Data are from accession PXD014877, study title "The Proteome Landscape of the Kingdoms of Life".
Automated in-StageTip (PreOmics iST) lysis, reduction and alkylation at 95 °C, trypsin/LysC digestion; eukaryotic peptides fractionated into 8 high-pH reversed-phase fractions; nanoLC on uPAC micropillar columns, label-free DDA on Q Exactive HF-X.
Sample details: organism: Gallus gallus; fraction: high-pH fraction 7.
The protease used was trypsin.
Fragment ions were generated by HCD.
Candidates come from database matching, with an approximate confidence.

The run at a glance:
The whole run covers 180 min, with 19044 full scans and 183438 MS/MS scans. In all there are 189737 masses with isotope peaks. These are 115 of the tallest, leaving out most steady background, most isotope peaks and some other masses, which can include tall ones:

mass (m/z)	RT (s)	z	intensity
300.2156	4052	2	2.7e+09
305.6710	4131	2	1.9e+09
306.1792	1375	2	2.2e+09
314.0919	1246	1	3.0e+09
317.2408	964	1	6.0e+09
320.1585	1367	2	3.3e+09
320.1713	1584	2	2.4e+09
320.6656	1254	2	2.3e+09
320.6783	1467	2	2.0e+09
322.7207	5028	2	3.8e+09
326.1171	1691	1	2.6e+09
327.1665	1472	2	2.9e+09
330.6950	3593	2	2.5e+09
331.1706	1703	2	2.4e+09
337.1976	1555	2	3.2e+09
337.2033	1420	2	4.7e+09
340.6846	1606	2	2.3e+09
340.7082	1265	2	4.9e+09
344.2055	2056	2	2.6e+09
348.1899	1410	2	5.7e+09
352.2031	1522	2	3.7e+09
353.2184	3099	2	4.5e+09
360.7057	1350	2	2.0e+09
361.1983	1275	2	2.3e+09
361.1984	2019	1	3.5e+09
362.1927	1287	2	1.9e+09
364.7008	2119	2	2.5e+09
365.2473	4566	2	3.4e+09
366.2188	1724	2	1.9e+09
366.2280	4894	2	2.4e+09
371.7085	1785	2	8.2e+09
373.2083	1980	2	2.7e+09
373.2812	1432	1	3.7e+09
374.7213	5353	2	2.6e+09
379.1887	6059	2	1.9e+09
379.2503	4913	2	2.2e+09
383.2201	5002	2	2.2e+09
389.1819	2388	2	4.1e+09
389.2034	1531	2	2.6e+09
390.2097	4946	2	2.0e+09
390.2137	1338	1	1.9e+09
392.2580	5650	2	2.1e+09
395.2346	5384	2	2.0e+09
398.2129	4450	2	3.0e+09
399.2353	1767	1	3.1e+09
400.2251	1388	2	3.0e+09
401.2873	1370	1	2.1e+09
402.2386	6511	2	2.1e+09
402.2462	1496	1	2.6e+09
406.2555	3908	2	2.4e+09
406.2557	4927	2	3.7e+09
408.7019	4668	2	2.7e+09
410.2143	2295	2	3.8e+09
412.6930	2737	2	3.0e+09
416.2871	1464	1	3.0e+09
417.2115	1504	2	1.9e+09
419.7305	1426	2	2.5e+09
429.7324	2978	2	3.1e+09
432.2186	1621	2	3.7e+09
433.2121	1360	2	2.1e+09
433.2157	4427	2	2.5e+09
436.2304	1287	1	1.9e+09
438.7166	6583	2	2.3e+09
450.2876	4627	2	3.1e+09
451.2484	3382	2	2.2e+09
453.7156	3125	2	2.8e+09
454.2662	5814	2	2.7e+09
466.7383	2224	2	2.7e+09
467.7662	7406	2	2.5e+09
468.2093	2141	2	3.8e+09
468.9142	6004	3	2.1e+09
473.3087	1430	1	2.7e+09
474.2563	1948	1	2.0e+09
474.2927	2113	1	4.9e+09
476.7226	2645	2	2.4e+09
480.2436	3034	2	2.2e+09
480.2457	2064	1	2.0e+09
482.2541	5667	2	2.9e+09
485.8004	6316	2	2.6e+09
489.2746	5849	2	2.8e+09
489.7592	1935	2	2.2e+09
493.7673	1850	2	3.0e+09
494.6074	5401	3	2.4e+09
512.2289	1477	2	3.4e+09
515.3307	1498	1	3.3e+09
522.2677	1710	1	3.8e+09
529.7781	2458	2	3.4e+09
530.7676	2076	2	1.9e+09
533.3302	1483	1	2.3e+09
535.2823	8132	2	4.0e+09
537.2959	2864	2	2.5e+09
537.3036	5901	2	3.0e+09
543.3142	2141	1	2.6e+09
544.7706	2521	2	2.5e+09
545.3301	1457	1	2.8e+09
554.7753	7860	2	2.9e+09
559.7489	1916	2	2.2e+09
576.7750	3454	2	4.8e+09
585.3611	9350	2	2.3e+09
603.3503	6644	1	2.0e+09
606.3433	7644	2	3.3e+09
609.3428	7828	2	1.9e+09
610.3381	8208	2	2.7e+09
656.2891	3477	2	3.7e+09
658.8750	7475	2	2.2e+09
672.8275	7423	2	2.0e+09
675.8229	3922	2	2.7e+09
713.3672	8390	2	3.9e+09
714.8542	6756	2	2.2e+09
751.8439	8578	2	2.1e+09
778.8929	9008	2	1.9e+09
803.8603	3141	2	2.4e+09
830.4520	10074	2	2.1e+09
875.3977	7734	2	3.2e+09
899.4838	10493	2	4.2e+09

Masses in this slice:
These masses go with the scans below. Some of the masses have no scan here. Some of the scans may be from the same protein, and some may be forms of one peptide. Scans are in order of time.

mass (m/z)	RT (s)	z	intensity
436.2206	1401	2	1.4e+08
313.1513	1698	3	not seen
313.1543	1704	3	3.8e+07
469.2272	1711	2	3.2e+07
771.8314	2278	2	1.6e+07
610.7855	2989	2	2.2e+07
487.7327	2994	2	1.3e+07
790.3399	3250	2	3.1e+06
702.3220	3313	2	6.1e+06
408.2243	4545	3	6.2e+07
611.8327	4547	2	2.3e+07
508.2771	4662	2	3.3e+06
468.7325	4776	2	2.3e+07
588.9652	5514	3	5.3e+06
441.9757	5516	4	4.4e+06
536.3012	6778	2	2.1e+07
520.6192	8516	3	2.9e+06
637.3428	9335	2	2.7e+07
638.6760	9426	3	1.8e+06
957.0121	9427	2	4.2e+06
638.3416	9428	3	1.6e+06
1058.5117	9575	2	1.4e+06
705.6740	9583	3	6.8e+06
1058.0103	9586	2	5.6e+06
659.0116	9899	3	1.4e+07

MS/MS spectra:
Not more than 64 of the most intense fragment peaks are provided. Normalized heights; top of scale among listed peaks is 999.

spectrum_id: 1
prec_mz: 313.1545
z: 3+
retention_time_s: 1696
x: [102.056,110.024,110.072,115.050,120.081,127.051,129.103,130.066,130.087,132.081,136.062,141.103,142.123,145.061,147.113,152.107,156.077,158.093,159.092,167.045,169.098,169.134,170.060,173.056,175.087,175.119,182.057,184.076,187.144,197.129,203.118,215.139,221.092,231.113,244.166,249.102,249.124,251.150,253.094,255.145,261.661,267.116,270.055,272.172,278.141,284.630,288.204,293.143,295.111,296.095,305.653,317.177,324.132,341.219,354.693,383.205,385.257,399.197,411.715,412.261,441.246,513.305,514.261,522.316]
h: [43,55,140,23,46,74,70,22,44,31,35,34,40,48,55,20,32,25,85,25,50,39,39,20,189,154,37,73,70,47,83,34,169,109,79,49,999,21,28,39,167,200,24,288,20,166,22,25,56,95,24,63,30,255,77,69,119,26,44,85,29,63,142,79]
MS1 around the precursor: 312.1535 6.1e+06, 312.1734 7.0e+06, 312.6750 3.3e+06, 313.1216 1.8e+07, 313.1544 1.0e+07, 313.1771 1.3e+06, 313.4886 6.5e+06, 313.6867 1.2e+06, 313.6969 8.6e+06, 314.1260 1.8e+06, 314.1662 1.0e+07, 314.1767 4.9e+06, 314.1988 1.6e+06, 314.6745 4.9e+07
Peptide call: DGGGEHLPR
Certainty: firm, 99%
Lower-ranked matches: -
Source protein: NADH dehydrogenase [ubiquinone] 1 alpha subcomplex assembly factor 4 (NDUFAF4, E1C7K8)
Interpreted peaks:
175.119  y_1
272.172  y_2
385.257  y_3
522.316  y_4
261.661  y_4++
354.693  y_6++
383.205  y_7++
411.715  y_8++
173.056  b_2
158.093  y_1-NH3
255.145  y_2-NH3
317.177  y_5-H2O++
145.061  a_2
324.132  int. GEH
102.056  immonium E
110.072  immonium H

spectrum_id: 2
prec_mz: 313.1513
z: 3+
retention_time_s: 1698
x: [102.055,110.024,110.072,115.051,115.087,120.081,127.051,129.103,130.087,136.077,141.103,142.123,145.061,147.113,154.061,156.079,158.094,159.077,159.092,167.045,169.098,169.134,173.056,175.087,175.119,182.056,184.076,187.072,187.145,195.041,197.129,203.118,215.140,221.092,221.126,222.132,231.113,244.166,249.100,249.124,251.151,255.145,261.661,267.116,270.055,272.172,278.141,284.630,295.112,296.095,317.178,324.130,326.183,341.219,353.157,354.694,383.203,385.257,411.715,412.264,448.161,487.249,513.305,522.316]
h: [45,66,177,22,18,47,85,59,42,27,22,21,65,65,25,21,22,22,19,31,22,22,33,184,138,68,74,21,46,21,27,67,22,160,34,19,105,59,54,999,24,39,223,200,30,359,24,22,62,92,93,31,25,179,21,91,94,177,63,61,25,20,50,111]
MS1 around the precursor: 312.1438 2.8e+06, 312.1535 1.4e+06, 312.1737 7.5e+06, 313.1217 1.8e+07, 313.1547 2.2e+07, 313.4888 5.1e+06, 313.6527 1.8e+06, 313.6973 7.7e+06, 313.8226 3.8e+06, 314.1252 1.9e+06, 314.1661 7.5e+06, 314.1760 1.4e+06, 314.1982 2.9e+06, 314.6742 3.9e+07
Same precursor as scan 1 and at about the same time. The peaks in common include scan 1's y_1, y_2, y_3, y_4, y_4++, y_6++, y_7++ and y_8++.
Peptide call: DGGGEHLPR
Certainty: good, 90%
Lower-ranked matches: -
Source protein: NADH dehydrogenase [ubiquinone] 1 alpha subcomplex assembly factor 4 (NDUFAF4, E1C7K8)
Interpreted peaks:
175.119  y_1
272.172  y_2
385.257  y_3
522.316  y_4
261.661  y_4++
326.183  y_5++
354.694  y_6++
383.203  y_7++
411.715  y_8++
173.056  b_2
158.094  y_1-NH3
255.145  y_2-NH3
317.178  y_5-H2O++
145.061  a_2
324.130  int. GEH
102.055  immonium E
110.072  immonium H

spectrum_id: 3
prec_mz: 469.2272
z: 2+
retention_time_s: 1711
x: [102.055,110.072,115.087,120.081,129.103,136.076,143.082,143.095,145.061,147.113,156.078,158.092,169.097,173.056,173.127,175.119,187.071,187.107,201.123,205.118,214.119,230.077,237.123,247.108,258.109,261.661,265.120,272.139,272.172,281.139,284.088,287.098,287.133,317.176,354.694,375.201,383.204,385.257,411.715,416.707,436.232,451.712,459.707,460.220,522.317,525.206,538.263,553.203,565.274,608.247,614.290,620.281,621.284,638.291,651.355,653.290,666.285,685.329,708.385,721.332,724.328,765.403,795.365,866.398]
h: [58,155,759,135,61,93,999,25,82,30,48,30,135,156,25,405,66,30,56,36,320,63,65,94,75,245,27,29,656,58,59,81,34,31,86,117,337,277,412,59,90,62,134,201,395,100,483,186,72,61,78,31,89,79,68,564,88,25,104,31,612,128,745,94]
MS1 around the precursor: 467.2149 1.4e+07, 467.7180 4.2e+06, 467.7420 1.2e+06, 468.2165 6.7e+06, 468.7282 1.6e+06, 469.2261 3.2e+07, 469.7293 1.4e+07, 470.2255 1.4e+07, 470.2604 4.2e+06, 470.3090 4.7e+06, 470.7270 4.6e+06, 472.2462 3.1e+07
Same neutral mass as scan 1, at another charge and at about the same time. Recurring here: that scan's y_1, y_2, y_3, y_4, y_4++, y_6++, y_7++ and y_8++.
Peptide call: DGGGEHLPR
Certainty: firm, 99%
Lower-ranked matches: -
Source protein: NADH dehydrogenase [ubiquinone] 1 alpha subcomplex assembly factor 4 (NDUFAF4, E1C7K8)
Interpreted peaks:
175.119  y_1
272.172  y_2
385.257  y_3
522.317  y_4
261.661  y_4++
651.355  y_5
708.385  y_6
354.694  y_6++
765.403  y_7
383.204  y_7++
411.715  y_8++
173.056  b_2
230.077  b_3
287.098  b_4
553.203  b_6
666.285  b_7
158.092  y_1-NH3
317.176  y_5-H2O++
145.061  a_2
525.206  a_6
638.291  a_7
460.220  precursor-H2O++
102.055  immonium E
110.072  immonium H

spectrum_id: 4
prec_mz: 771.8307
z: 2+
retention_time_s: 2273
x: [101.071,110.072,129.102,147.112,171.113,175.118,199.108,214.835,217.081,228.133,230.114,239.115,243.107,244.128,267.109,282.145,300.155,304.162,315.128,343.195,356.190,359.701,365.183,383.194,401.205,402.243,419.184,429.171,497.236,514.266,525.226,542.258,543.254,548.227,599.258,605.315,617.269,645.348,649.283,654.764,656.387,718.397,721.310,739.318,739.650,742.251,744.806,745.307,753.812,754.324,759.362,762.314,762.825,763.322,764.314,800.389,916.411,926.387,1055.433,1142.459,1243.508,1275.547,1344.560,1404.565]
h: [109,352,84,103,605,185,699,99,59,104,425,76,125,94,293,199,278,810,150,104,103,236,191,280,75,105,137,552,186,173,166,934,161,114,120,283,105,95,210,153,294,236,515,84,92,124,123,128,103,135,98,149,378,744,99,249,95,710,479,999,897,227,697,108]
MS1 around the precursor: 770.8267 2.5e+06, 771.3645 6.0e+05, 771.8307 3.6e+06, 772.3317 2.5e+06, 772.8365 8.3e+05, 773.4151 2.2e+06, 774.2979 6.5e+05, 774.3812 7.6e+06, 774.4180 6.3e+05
Peptide call: TPTTSEYNTEDER
Certainty: firm, 99%
Lower-ranked matches: -
Source protein: Pre-mRNA polyadenylation factor Fip1 domain-containing protein (FIP1L1L, A0A8V0YCT7)
Interpreted peaks:
175.118  y_1
304.162  y_2
419.184  y_3
548.227  y_4
649.283  y_5
763.322  y_6
926.387  y_7
1055.433  y_8
1142.459  y_9
1243.508  y_10
1344.560  y_11
721.310  y_12++
199.108  b_2
300.155  b_3
401.205  b_4
617.269  b_6
745.307  y_6-H2O
282.145  b_3-H2O
383.194  b_4-H2O
599.258  b_6-H2O
171.113  a_2
762.825  precursor-H2O++
217.081  int. SE

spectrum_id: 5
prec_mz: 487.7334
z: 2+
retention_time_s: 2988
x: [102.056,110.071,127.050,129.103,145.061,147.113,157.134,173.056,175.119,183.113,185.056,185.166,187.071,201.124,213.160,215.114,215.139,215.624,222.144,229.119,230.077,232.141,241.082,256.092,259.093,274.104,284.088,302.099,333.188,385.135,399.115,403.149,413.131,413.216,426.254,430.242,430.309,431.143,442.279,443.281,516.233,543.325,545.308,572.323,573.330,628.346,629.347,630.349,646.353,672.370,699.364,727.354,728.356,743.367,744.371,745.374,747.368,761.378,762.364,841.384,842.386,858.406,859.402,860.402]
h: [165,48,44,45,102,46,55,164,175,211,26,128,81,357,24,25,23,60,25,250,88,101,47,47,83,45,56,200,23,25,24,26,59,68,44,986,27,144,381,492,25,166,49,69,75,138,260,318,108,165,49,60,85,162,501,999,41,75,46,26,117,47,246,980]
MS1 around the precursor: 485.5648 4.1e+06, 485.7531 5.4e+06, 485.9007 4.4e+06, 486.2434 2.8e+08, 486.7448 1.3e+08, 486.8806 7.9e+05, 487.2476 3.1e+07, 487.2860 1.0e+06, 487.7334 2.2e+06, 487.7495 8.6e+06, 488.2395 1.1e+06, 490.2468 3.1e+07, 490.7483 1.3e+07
Peptide call: EDGELPTGR at M+1
Certainty: firm, 99%
Lower-ranked matches: -
Source protein: Roundabout homolog 3 (ROBO3, Q96MS0, Homo sapiens)
Interpreted peaks:
175.119  y_1
232.141  y_2
333.188  y_3
430.242  y_4
215.624  y_4++
543.325  y_5
672.370  y_6
302.099  b_3
431.143  b_4
215.114  y_2-NH3
413.216  y_4-NH3
284.088  b_3-H2O
413.131  b_4-H2O
102.056  a_1
274.104  a_3
403.149  a_4

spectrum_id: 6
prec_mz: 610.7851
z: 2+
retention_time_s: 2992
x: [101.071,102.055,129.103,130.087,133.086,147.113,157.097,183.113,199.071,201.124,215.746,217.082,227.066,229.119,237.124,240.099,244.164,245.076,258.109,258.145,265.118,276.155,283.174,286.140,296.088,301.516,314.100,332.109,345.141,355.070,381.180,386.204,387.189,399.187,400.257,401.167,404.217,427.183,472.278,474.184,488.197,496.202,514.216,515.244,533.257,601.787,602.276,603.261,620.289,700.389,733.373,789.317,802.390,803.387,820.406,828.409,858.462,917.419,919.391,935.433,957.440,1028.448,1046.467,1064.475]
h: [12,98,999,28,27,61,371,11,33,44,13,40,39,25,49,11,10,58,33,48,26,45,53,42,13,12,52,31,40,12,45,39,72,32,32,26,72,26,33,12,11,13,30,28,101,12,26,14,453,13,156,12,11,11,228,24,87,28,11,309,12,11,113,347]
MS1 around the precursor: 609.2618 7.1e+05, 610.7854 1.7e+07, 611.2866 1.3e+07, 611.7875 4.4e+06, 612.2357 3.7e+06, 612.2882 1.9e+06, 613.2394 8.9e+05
Peptide call: GVEDSLSEQEK
Certainty: firm, 99%
Lower-ranked matches: -
Source protein: Chromosome-associated kinesin KIF4 (KIF4, Q90640)
Interpreted peaks:
147.113  y_1
276.155  y_2
404.217  y_3
533.257  y_4
620.289  y_5
733.373  y_6
820.406  y_7
935.433  y_8
1064.475  y_9
157.097  b_2
286.140  b_3
401.167  b_4
488.197  b_5
130.087  y_1-NH3
386.204  y_3-H2O
387.189  y_3-NH3
515.244  y_4-H2O
603.261  y_5-NH3
802.390  y_7-H2O
803.387  y_7-NH3
917.419  y_8-H2O
1046.467  y_9-H2O
129.103  a_2
258.145  a_3
601.787  precursor-H2O++
602.276  precursor-NH3++
183.113  int. SL-H2O
199.071  int. SE-H2O
201.124  int. SL
217.082  int. SE
227.066  int. ED-H2O
229.119  int. VE
240.099  int. EQ-H2O
245.076  int. ED
258.109  int. EQ
314.100  int. EDS-H2O
332.109  int. EDS
345.141  int. SEQ
474.184  int. SEQE
101.071  immonium Q
102.055  immonium E

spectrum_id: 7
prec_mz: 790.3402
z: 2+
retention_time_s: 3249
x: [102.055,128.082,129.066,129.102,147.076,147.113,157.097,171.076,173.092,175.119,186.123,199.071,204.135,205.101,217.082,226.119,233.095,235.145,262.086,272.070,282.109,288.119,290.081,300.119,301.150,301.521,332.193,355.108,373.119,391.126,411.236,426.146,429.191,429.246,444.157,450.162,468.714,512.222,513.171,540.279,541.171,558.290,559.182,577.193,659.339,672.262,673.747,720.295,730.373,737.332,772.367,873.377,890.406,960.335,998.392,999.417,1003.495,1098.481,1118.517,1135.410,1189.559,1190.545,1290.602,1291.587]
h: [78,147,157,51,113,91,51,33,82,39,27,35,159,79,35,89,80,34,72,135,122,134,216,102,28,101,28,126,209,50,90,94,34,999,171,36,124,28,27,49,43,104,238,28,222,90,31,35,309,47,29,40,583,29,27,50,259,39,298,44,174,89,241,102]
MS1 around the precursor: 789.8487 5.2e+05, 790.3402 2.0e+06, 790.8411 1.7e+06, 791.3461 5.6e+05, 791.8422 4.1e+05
Peptide call: EC[+57.0215]TADLC[+57.0215]ATEPQGK
Certainty: firm, 99%
Lower-ranked matches: -
Source protein: Phosphodiesterase 4D interacting protein (PDE4DIP, A0A8V0YSF3)
Interpreted peaks:
147.113  y_1
204.135  y_2
332.193  y_3
429.246  y_4
558.290  y_5
659.339  y_6
730.373  y_7
890.406  y_8
1003.495  y_9
1118.517  y_10
1189.559  y_11
1290.602  y_12
290.081  b_2
391.126  b_3
577.193  b_5
129.102  y_1-H2O
186.123  y_2-H2O
411.236  y_4-H2O
540.279  y_5-H2O
873.377  y_8-NH3
272.070  b_2-H2O
373.119  b_3-H2O
444.157  b_4-H2O
559.182  b_5-H2O
672.262  b_6-H2O
102.055  a_1
262.086  a_2
173.092  int. TA
226.119  int. PQ
288.119  int. TAD

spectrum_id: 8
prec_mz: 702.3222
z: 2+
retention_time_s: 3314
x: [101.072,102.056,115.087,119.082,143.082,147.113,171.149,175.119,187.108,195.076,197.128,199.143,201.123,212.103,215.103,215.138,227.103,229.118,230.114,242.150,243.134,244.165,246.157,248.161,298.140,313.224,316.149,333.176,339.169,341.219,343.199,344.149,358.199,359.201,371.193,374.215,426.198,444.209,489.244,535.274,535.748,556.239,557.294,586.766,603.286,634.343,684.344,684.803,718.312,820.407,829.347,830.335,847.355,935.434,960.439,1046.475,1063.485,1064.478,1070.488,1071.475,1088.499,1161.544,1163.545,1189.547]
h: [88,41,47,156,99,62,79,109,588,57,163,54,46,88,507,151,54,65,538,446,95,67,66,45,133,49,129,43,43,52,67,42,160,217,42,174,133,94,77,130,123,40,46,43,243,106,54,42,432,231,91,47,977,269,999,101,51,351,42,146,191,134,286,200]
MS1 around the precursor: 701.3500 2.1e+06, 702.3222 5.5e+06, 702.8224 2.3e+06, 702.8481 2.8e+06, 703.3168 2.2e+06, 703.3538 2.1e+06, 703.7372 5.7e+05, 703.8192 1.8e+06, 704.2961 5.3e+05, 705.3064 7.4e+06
Peptide call: DVTQLEDNDQAR
Certainty: firm, 99%
Lower-ranked matches: -
Source protein: Disco interacting A (DIP2A, A0A8V0YF37)
Interpreted peaks:
175.119  y_1
246.157  y_2
374.215  y_3
489.244  y_4
603.286  y_5
718.312  y_6
847.355  y_7
960.439  y_8
1088.499  y_9
1189.547  y_10
215.103  b_2
316.149  b_3
444.209  b_4
557.294  b_5
829.347  y_7-H2O
830.335  y_7-NH3
1070.488  y_9-H2O
1071.475  y_9-NH3
535.748  y_9-H2O++
586.766  y_10-NH3++
298.140  b_3-H2O
426.198  b_4-H2O
187.108  a_2
201.123  int. VT
212.103  int. TQ-H2O
215.138  int. LE-CO
230.114  int. TQ
242.150  int. QL
243.134  int. LE
343.199  int. TQL
371.193  int. QLE
101.072  immonium Q
102.056  immonium E

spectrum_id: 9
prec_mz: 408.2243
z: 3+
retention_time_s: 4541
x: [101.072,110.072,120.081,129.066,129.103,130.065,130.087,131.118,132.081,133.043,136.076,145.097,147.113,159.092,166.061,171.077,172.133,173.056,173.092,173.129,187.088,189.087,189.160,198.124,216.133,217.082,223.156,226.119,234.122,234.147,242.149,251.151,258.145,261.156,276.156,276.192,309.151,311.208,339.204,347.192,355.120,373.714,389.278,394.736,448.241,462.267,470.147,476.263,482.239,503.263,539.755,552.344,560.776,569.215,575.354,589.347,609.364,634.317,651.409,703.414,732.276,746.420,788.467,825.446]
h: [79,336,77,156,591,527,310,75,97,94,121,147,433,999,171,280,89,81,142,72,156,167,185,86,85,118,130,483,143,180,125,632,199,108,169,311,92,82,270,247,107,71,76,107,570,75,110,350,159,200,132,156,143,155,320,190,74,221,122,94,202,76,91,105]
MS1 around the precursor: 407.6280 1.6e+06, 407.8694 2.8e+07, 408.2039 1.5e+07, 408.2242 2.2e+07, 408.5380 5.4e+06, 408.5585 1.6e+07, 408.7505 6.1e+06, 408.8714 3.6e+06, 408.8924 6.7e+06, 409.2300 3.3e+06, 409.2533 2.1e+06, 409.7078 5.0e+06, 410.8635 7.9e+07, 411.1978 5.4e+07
Peptide call: LHPQIWTAEK
Certainty: firm, 99%
Lower-ranked matches: -
Source protein: NADH dehydrogenase [ubiquinone] 1 alpha subcomplex assembly factor 4 (NDUFAF4, E1C7K8)
Interpreted peaks:
147.113  y_1
276.156  y_2
347.192  y_3
448.241  y_4
634.317  y_5
251.151  b_2
476.263  b_4
589.347  b_5
129.103  y_1-H2O
130.087  y_1-NH3
258.145  y_2-H2O
309.151  y_5-NH3++
223.156  a_2
339.204  int. PQI
101.072  immonium Q
110.072  immonium H
159.092  immonium W

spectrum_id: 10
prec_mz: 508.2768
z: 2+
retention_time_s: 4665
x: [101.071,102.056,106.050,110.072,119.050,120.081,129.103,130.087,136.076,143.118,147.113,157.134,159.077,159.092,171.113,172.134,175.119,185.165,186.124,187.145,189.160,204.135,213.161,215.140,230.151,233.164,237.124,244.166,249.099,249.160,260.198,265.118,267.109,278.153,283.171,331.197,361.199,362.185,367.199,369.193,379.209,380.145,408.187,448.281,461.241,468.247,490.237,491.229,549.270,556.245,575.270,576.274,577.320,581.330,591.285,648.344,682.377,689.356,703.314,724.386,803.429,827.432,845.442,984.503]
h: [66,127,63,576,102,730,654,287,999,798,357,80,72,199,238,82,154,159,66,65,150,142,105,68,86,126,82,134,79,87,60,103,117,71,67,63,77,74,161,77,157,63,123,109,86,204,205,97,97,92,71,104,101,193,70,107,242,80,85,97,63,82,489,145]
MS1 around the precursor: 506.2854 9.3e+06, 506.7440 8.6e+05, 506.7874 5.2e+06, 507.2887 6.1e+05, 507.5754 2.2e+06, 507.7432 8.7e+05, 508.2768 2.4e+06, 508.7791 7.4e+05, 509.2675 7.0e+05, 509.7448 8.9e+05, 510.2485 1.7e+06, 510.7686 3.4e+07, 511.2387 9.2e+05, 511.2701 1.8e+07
Peptide call: AVYTLTYGK
Certainty: firm, 99%
Lower-ranked matches: -
Source protein: Disco interacting A (DIP2A, A0A8V0YF37)
Interpreted peaks:
147.113  y_1
204.135  y_2
367.199  y_3
468.247  y_4
581.330  y_5
682.377  y_6
845.442  y_7
171.113  b_2
129.103  y_1-H2O
130.087  y_1-NH3
186.124  y_2-H2O
827.432  y_7-H2O
143.118  a_2
136.076  immonium Y

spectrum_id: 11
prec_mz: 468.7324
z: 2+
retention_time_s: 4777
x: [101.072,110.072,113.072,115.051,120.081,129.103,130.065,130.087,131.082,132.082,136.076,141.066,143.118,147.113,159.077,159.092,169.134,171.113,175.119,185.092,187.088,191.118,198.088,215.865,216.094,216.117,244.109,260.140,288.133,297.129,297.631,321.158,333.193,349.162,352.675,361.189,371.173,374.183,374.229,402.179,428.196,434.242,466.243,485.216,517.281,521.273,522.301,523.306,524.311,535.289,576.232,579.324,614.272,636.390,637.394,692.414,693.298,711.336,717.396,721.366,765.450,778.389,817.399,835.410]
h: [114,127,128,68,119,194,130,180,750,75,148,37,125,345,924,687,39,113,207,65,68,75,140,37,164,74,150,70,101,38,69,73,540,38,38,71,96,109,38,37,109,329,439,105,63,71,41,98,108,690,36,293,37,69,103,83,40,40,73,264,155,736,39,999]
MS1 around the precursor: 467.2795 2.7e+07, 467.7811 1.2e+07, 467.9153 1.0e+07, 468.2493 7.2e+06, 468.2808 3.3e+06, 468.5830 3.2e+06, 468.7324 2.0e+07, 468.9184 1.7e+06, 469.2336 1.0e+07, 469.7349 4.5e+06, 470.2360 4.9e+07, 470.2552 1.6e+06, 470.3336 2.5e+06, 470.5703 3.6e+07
Peptide call: TGGWTTWK
Certainty: firm, 99%
Lower-ranked matches: -
Source protein: Glyoxylate reductase/hydroxypyruvate reductase (GRHPR, A0A8V0X9T4)
Interpreted peaks:
147.113  y_1
333.193  y_2
434.242  y_3
535.289  y_4
721.366  y_5
361.189  y_5++
778.389  y_6
835.410  y_7
159.077  b_2
402.179  b_4
129.103  y_1-H2O
130.087  y_1-NH3
517.281  y_4-H2O
352.675  y_5-NH3++
817.399  y_7-H2O
141.066  b_2-H2O
198.088  b_3-H2O
485.216  b_5-H2O
131.082  a_2
374.183  a_4
115.051  int. GG
244.109  int. GW
260.140  int. WT-CO
288.133  int. WT
159.092  immonium W

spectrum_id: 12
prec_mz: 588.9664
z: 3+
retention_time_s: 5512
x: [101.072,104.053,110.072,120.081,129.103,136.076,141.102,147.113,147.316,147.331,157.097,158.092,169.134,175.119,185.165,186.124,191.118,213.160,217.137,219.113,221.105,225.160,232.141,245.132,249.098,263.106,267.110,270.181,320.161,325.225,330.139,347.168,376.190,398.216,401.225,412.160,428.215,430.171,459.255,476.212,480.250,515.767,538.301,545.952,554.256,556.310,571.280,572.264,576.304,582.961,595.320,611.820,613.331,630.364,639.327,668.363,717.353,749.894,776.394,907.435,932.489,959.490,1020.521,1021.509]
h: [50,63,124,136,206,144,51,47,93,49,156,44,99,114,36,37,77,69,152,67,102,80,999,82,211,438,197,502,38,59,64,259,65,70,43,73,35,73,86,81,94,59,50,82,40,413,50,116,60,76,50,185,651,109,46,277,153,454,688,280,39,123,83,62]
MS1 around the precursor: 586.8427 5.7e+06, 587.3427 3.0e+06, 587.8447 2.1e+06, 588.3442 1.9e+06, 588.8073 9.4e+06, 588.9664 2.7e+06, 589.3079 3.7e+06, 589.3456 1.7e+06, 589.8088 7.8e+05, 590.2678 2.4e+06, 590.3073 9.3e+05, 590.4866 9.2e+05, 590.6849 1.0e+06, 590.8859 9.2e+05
Peptide call: EHYIALQDRPFYGR
Certainty: firm, 99%
Lower-ranked matches: -
Source protein: Nucleoside diphosphate kinase (NME3, A0A8V0Z6S4)
Interpreted peaks:
175.119  y_1
232.141  y_2
639.327  y_5
320.161  y_5++
398.216  y_6++
576.304  y_9++
611.820  y_10++
668.363  y_11++
749.894  y_12++
545.952  y_13+++
267.110  b_2
430.171  b_3
158.092  y_1-NH3
249.098  b_2-H2O
412.160  b_3-H2O
582.961  precursor-H2O+++
428.215  int. ALQD
101.072  immonium Q
110.072  immonium H
120.081  immonium F
136.076  immonium Y

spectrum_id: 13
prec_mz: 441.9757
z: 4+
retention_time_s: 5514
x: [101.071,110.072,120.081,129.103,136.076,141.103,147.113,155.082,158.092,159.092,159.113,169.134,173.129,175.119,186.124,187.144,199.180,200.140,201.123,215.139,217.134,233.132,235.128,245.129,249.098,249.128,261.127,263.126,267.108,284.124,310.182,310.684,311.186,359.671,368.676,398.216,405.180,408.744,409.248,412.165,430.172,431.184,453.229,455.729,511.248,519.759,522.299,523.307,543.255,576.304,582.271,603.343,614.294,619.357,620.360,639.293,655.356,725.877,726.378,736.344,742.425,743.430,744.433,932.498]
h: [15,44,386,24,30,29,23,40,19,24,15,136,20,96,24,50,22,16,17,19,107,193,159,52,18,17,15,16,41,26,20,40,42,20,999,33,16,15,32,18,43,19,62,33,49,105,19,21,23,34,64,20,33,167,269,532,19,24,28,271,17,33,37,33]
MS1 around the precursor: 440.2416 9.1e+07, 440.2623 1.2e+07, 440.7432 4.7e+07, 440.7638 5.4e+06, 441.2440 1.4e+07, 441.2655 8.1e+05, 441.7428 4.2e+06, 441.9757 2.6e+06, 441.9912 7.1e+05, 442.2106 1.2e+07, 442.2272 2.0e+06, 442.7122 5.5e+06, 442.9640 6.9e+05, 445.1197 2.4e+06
The same neutral mass as scan 12, in a different charge state and at about the same time. Shared peaks include scan 12's b_2, b_3, y_1, y_6++ and y_9++.
Peptide call: EHYIALQDRPFYGR
Certainty: firm, 99%
Lower-ranked matches: -
Source protein: Nucleoside diphosphate kinase (NME3, A0A8V0Z6S4)
Interpreted peaks:
175.119  y_1
398.216  y_6++
455.729  y_7++
519.759  y_8++
576.304  y_9++
267.108  b_2
430.172  b_3
543.255  b_4
614.294  b_5
158.092  y_1-NH3
511.248  y_8-NH3++
249.098  b_2-H2O
412.165  b_3-H2O
263.126  b_4-H2O++
101.071  immonium Q
110.072  immonium H
120.081  immonium F
136.076  immonium Y

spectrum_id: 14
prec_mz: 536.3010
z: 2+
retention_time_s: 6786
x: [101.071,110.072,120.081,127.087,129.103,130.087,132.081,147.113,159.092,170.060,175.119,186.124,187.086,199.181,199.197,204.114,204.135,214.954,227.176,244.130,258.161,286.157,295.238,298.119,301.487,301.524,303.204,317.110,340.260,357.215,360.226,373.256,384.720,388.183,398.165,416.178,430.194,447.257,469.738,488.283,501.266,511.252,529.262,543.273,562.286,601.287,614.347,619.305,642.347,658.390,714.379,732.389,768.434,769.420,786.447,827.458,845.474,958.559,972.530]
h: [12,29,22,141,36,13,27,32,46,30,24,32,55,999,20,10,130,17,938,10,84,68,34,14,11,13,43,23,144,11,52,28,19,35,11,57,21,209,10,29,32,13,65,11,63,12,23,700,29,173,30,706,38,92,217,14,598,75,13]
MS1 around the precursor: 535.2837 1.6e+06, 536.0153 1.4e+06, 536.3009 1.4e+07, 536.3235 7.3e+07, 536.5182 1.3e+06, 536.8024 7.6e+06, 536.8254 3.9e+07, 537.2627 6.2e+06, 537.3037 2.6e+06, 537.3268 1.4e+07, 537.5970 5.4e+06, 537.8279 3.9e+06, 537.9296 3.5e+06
Peptide call: VWQGLDVVR
Certainty: good, 90%
Lower-ranked matches: -
Source protein: Nucleoside diphosphate kinase (NME3, A0A8V0Z6S4)
Interpreted peaks:
175.119  y_1
373.256  y_3
488.283  y_4
658.390  y_6
786.447  y_7
972.530  y_8
286.157  b_2
768.434  y_7-H2O
769.420  y_7-NH3
384.720  y_7-H2O++
258.161  a_2
101.071  immonium Q
159.092  immonium W

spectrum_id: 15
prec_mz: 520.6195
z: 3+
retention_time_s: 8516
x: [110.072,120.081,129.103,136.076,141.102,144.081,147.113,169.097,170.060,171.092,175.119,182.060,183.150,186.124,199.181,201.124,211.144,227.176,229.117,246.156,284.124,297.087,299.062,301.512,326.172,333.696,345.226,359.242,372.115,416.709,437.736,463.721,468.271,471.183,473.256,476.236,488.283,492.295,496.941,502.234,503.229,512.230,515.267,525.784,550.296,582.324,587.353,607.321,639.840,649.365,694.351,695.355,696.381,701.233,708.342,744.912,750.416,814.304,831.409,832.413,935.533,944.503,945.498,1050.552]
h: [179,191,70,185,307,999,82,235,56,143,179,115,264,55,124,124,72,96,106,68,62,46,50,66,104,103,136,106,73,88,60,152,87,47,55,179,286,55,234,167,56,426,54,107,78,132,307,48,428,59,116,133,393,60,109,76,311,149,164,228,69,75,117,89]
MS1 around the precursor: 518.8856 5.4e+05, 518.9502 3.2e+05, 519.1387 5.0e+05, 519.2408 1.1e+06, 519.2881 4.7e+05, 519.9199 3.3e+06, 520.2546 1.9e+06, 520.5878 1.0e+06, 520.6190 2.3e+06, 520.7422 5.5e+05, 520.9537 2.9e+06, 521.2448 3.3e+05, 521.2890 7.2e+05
Peptide call: APLDLDK[+57.0215]YVEIAR
Certainty: good, 90%
Lower-ranked matches: -
Source protein: Serine/threonine-protein phosphatase 6 catalytic subunit (PPP6C, O00743, Homo sapiens)
Interpreted peaks:
175.119  y_1
246.156  y_2
359.242  y_3
488.283  y_4
587.353  y_5
750.416  y_6
935.533  y_7
468.271  y_7++
1050.552  y_8
525.784  y_8++
582.324  y_9++
639.840  y_10++
696.381  y_11++
744.912  y_12++
496.941  y_12+++
169.097  b_2
141.102  a_2
326.172  int. PLD
136.076  immonium Y

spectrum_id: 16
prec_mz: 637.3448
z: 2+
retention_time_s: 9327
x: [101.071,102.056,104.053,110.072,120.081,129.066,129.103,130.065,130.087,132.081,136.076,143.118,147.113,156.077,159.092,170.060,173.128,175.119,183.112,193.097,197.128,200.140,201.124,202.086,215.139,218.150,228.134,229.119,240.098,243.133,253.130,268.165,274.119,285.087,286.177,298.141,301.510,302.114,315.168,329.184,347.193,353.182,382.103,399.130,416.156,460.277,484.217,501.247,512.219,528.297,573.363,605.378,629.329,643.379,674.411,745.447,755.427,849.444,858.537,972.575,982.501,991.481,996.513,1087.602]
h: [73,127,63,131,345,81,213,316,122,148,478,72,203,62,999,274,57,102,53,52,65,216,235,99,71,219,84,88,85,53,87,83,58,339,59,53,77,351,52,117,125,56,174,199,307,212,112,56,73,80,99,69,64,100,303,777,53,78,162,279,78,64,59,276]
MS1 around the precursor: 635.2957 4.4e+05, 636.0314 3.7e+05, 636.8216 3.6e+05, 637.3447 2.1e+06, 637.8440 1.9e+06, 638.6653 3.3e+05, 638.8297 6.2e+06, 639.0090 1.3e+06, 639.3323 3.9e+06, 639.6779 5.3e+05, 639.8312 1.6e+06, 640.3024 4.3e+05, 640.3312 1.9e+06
Peptide call: WDNIATILEAK
Certainty: firm, 99%
Lower-ranked matches: -
Source protein: Chromosome-associated kinesin KIF4 (KIF4, Q90640)
Interpreted peaks:
147.113  y_1
218.150  y_2
347.193  y_3
460.277  y_4
573.363  y_5
674.411  y_6
745.447  y_7
858.537  y_8
972.575  y_9
1087.602  y_10
302.114  b_2
416.156  b_3
129.103  y_1-H2O
130.087  y_1-NH3
200.140  y_2-H2O
201.124  y_2-NH3
329.184  y_3-H2O
399.130  b_3-NH3
512.219  b_4-NH3
274.119  a_2
197.128  int. TI-H2O
215.139  int. TI
228.134  int. NI
243.133  int. LE
268.165  int. IAT-H2O
286.177  int. IAT
102.056  immonium E
159.092  immonium W

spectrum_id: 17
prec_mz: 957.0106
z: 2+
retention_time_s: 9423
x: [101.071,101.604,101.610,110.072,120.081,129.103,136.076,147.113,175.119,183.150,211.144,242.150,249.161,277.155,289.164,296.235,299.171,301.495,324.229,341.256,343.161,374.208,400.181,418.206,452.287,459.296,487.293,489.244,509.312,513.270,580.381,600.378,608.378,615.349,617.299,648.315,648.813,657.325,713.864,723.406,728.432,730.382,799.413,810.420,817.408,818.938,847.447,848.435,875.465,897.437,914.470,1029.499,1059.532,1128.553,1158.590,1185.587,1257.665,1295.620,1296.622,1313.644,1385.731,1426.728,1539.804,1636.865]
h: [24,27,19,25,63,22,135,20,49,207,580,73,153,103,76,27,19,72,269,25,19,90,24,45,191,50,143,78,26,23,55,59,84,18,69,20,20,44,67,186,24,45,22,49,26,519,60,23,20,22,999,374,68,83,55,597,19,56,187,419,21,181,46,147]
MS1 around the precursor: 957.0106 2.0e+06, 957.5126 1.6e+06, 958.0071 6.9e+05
Peptide call: YIPLIQGVDPSLQAENR
Certainty: firm, 99%
Lower-ranked matches: -
Source protein: Disco interacting A (DIP2A, A0A8V0YF37)
Interpreted peaks:
175.119  y_1
289.164  y_2
418.206  y_3
489.244  y_4
617.299  y_5
730.382  y_6
817.408  y_7
914.470  y_8
1029.499  y_9
1128.553  y_10
1185.587  y_11
1313.644  y_12
657.325  y_12++
1426.728  y_13
713.864  y_13++
1539.804  y_14
1636.865  y_15
818.938  y_15++
875.465  y_16++
277.155  b_2
374.208  b_3
487.293  b_4
600.378  b_5
728.432  b_6
799.413  y_7-H2O
897.437  y_8-NH3
1295.620  y_12-H2O
1296.622  y_12-NH3
648.315  y_12-H2O++
648.813  y_12-NH3++
810.420  y_15-NH3++
249.161  a_2
459.296  a_4
183.150  int. IP-CO
211.144  int. IP
242.150  int. IQ
299.171  int. IQG
324.229  int. IPL
400.181  int. QGVD
452.287  int. PLIQ
509.312  int. PLIQG
608.378  int. PLIQGV
101.071  immonium Q
136.076  immonium Y

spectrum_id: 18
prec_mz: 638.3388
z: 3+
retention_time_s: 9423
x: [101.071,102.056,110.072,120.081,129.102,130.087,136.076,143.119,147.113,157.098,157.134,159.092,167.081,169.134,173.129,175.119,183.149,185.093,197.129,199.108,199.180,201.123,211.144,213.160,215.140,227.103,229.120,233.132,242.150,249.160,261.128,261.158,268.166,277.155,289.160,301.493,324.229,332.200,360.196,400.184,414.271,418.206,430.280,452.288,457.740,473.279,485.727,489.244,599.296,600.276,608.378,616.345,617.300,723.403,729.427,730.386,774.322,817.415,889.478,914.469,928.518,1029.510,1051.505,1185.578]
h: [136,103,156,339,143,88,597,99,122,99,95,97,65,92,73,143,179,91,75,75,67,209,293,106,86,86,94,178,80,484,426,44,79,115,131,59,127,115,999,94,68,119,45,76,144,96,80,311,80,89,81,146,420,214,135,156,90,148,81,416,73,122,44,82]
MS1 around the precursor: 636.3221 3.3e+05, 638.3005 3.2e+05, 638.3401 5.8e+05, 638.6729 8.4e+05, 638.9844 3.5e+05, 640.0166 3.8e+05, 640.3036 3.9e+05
The same neutral mass as scan 17, at another charge and at about the same time. Shared peaks include scan 17's y_3, y_4, y_5, y_6, y_7, y_8, y_9 and y_11.
Peptide call: YIPLIQGVDPSLQAENR
Certainty: good, 90%
Lower-ranked matches: -
Source protein: Disco interacting A (DIP2A, A0A8V0YF37)
Interpreted peaks:
175.119  y_1
289.160  y_2
418.206  y_3
489.244  y_4
617.300  y_5
730.386  y_6
817.415  y_7
914.469  y_8
457.740  y_8++
1029.510  y_9
1185.578  y_11
277.155  b_2
599.296  y_5-H2O
600.276  y_5-NH3
249.160  a_2
324.229  int. IPL
400.184  int. QGVD
452.288  int. PLIQ
608.378  int. PLIQGV
101.071  immonium Q
102.056  immonium E
136.076  immonium Y
Another precursor seems to contribute: C[+57.0215]DRVDQLTAQLADLAAR (3+, m/z 639.33): y_4 430.280, y_6 616.345, y_7 729.427, b_6 774.322, y_9 928.518

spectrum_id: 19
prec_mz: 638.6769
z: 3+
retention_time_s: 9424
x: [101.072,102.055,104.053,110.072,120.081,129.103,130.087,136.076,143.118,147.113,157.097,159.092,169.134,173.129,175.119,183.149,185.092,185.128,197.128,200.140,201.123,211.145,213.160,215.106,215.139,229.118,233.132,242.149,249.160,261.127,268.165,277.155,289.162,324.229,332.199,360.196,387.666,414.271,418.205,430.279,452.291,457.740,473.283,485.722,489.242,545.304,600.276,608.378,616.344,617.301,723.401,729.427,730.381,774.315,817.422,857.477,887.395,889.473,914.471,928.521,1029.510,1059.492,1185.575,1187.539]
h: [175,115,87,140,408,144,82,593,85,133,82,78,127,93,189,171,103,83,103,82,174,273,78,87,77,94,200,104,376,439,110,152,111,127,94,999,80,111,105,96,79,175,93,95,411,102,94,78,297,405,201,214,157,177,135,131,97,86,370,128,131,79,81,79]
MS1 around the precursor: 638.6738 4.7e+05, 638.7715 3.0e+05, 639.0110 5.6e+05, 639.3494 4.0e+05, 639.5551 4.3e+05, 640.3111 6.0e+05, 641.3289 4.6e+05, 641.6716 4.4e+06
Peptide call: YIPLIQGVDPSLQAENR at M+1
Certainty: firm, 99%
Lower-ranked matches: -
Source protein: Disco interacting A (DIP2A, A0A8V0YF37)
Interpreted peaks:
175.119  y_1
289.162  y_2
418.205  y_3
489.242  y_4
617.301  y_5
730.381  y_6
817.422  y_7
914.471  y_8
457.740  y_8++
1029.510  y_9
1185.575  y_11
277.155  b_2
600.276  y_5-NH3
249.160  a_2
324.229  int. IPL
452.291  int. PLIQ
608.378  int. PLIQGV
101.072  immonium Q
102.055  immonium E
136.076  immonium Y

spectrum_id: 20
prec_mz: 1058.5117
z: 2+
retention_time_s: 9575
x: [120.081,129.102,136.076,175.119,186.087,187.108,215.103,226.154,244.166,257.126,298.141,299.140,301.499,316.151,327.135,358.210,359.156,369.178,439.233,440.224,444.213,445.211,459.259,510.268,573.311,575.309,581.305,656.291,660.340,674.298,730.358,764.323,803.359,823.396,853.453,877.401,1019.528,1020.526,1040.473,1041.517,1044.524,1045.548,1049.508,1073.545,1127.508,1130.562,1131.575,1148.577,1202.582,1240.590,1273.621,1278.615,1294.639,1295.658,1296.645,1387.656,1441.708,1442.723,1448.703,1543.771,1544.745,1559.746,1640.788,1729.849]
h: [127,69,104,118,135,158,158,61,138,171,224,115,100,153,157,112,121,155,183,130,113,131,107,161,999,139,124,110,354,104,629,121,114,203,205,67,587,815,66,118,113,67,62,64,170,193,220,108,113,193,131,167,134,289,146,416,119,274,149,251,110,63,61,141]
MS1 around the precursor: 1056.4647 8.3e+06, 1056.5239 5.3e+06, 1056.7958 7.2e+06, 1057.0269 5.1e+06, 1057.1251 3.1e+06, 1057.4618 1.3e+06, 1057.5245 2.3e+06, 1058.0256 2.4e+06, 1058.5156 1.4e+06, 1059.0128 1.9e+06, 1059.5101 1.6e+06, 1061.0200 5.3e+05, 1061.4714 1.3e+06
Peptide call: DVTAGETFFQPVYSPPTMK at M+1
Certainty: good, 90%
Lower-ranked matches: DVTAGETFFQ[+0.9840]PVYSPPTMK, speculative, 10%
Source protein: Chromosome-associated kinesin KIF4 (KIF4, Q90640)
Interpreted peaks for the leading candidate:
573.311  y_5
660.340  y_6
823.396  y_7
1019.528  y_9
510.268  y_9++
1294.639  y_11
1441.708  y_12
215.103  b_2
316.151  b_3
444.213  b_5
674.298  b_7
129.102  y_1-H2O
1130.562  y_10-NH3
298.141  b_3-H2O
369.178  b_4-H2O
656.291  b_7-H2O
803.359  b_8-H2O
187.108  a_2
1049.508  precursor-NH3++
359.156  int. TAGE
445.211  int. YSPP
120.081  immonium F
136.076  immonium Y
1020.526  y_9 13C
1442.723  y_12 13C

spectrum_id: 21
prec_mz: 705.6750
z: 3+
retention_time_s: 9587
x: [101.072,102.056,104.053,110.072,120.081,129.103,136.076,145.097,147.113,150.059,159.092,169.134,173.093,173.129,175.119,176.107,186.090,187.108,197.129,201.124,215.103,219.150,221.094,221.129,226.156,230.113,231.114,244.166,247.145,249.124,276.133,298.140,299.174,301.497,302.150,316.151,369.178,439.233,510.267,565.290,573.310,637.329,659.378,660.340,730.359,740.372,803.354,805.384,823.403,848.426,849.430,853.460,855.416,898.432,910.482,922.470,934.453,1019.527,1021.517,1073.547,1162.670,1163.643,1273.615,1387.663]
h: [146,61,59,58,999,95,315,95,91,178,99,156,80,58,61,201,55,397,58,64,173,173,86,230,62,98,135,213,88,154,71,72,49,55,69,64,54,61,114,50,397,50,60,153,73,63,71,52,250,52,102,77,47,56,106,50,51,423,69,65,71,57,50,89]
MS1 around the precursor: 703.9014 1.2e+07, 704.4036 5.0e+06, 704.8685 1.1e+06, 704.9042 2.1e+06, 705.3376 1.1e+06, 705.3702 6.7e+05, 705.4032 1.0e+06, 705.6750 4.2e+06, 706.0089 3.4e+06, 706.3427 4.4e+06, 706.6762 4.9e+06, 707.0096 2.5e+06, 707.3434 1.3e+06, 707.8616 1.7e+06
Peptide call: DVTAGETFFQPVYSPPTMK
Certainty: good, 90%
Lower-ranked matches: -
Source protein: Chromosome-associated kinesin KIF4 (KIF4, Q90640)
Interpreted peaks:
147.113  y_1
573.310  y_5
660.340  y_6
823.403  y_7
922.470  y_8
1019.527  y_9
510.267  y_9++
215.103  b_2
316.151  b_3
129.103  y_1-H2O
565.290  y_10-H2O++
298.140  b_3-H2O
369.178  b_4-H2O
803.354  b_8-H2O
187.108  a_2
145.097  int. TA-CO
169.134  int. PV-CO
173.093  int. TA
173.129  int. VT-CO
197.129  int. PV
201.124  int. VT
221.129  int. TF-CO
230.113  int. TAG
231.114  int. TF-H2O
249.124  int. TF
276.133  int. FQ
101.072  immonium Q
102.056  immonium E
104.053  immonium M
120.081  immonium F
136.076  immonium Y

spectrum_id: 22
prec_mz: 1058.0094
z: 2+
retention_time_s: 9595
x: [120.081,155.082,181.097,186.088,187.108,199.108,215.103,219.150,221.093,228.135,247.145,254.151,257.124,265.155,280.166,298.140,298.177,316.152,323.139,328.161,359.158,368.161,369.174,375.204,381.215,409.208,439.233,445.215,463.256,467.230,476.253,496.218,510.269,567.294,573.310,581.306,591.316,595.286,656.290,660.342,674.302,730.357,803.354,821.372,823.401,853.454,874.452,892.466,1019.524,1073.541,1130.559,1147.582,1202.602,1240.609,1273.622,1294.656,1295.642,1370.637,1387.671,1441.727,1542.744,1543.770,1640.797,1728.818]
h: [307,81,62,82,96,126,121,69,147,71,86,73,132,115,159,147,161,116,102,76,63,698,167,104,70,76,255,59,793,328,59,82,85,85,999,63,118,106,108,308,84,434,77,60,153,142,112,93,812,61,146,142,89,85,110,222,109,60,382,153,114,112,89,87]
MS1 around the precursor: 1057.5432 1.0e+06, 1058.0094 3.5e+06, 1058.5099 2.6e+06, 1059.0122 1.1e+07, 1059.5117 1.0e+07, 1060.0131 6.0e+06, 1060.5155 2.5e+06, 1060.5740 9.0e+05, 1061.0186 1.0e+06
The same neutral mass as scan 21, at another charge and at about the same time. Recurring here: that scan's b_2, b_3, y_5, y_6, y_7, y_9 and y_9++.
Peptide call: DVTAGETFFQPVYSPPTMK
Certainty: firm, 99%
Lower-ranked matches: -
Source protein: Chromosome-associated kinesin KIF4 (KIF4, Q90640)
Interpreted peaks:
476.253  y_4
573.310  y_5
660.342  y_6
823.401  y_7
1019.524  y_9
510.269  y_9++
1147.582  y_10
1294.656  y_11
1441.727  y_12
1728.818  y_15
215.103  b_2
316.152  b_3
674.302  b_7
821.372  b_8
1130.559  y_10-NH3
298.140  b_3-H2O
369.174  b_4-H2O
656.290  b_7-H2O
803.354  b_8-H2O
187.108  a_2
181.097  int. PT-H2O
199.108  int. PT
359.158  int. TAGE
120.081  immonium F

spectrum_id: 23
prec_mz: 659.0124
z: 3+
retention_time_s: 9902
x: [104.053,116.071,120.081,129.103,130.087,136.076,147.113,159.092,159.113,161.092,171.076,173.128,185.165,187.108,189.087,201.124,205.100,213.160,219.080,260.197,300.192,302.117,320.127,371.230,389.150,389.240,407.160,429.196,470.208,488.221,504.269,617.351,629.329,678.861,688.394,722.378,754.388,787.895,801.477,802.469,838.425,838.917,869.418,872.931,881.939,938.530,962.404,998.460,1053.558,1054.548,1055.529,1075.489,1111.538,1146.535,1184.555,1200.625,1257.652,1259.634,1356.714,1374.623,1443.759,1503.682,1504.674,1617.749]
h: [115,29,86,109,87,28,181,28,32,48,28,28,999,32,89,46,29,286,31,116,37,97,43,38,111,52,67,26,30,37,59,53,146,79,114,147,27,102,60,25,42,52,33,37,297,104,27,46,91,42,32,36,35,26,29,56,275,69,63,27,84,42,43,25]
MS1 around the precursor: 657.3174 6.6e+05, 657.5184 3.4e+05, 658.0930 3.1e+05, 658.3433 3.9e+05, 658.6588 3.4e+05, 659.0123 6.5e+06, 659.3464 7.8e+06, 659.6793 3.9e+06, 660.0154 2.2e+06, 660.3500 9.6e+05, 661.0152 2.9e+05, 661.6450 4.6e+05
Peptide call: VISTMSVGFDHLALDEIK
Certainty: firm, 99%
Lower-ranked matches: -
Source protein: Glyoxylate reductase/hydroxypyruvate reductase (GRHPR, A0A8V0X9T4)
Interpreted peaks:
147.113  y_1
260.197  y_2
389.240  y_3
504.269  y_4
617.351  y_5
688.394  y_6
801.477  y_7
938.530  y_8
1053.558  y_9
1200.625  y_10
1257.652  y_11
629.329  y_11++
1356.714  y_12
678.861  y_12++
1443.759  y_13
722.378  y_13++
787.895  y_14++
838.425  y_15++
881.939  y_16++
213.160  b_2
300.192  b_3
129.103  y_1-H2O
130.087  y_1-NH3
371.230  y_3-H2O
872.931  y_16-H2O++
185.165  a_2
159.113  int. SV-CO
161.092  int. ST-CO
171.076  int. ST-H2O
173.128  int. IS-CO
187.108  int. SV
189.087  int. ST
201.124  int. IS
219.080  int. MS
302.117  int. STM-H2O
320.127  int. STM
407.160  int. STMS
429.196  int. ALDE
104.053  immonium M
120.081  immonium F

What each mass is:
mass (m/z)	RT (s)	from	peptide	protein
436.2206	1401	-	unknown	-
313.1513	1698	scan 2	DGGGEHLPR	NDUFAF4
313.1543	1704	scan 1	DGGGEHLPR	NDUFAF4
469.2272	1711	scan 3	DGGGEHLPR	NDUFAF4
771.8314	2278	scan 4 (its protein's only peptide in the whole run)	TPTTSEYNTEDER	FIP1L1L (rests on one peptide)
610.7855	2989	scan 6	GVEDSLSEQEK	KIF4
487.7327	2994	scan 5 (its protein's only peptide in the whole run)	EDGELPTGR at M+1	ROBO3 (rests on one peptide)
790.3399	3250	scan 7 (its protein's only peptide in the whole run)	EC[+57.0215]TADLC[+57.0215]ATEPQGK	PDE4DIP (rests on one peptide)
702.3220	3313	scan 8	DVTQLEDNDQAR	DIP2A
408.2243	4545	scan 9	LHPQIWTAEK	NDUFAF4
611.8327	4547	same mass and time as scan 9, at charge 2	LHPQIWTAEK	NDUFAF4
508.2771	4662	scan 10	AVYTLTYGK	DIP2A
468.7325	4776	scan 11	TGGWTTWK	GRHPR
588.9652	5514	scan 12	EHYIALQDRPFYGR	NME3
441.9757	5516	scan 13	EHYIALQDRPFYGR	NME3
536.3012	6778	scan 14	VWQGLDVVR	NME3
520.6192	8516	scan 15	APLDLDK[+57.0215]YVEIAR	PPP6C
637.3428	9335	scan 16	WDNIATILEAK	KIF4
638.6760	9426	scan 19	YIPLIQGVDPSLQAENR at M+1	DIP2A
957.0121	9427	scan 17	YIPLIQGVDPSLQAENR	DIP2A
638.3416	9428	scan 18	YIPLIQGVDPSLQAENR	DIP2A
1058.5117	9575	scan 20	DVTAGETFFQPVYSPPTMK at M+1	KIF4
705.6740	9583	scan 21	DVTAGETFFQPVYSPPTMK	KIF4
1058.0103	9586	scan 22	DVTAGETFFQPVYSPPTMK	KIF4
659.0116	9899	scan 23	VISTMSVGFDHLALDEIK	GRHPR

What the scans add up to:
- Scans 1, 2, 3 and 9: 2 peptides of NADH dehydrogenase [ubiquinone] 1 alpha subcomplex assembly factor 4 (NDUFAF4, E1C7K8). These scans cover residues 78-86 and 126-135 of its 173 residues.
- Scans 6, 16, 20, 21 and 22: 3 peptides of Chromosome-associated kinesin KIF4 (KIF4, Q90640). These scans cover residues 858-868, 951-961 and 1146-1164 of its 1225 residues.
- Scans 8, 10, 17, 18 and 19: 3 peptides of Disco interacting A (DIP2A, A0A8V0YF37). These scans cover residues 51-67, 409-417 and 1019-1030 of its 1619 residues.
- Scans 11 and 23: 2 peptides of Glyoxylate reductase/hydroxypyruvate reductase (GRHPR, A0A8V0X9T4). These scans cover residues 71-88 and 129-136 of its 322 residues.
- Scans 12, 13 and 14: 2 peptides of Nucleoside diphosphate kinase (NME3, A0A8V0Z6S4). These scans cover residues 81-94 and 108-116 of its 183 residues.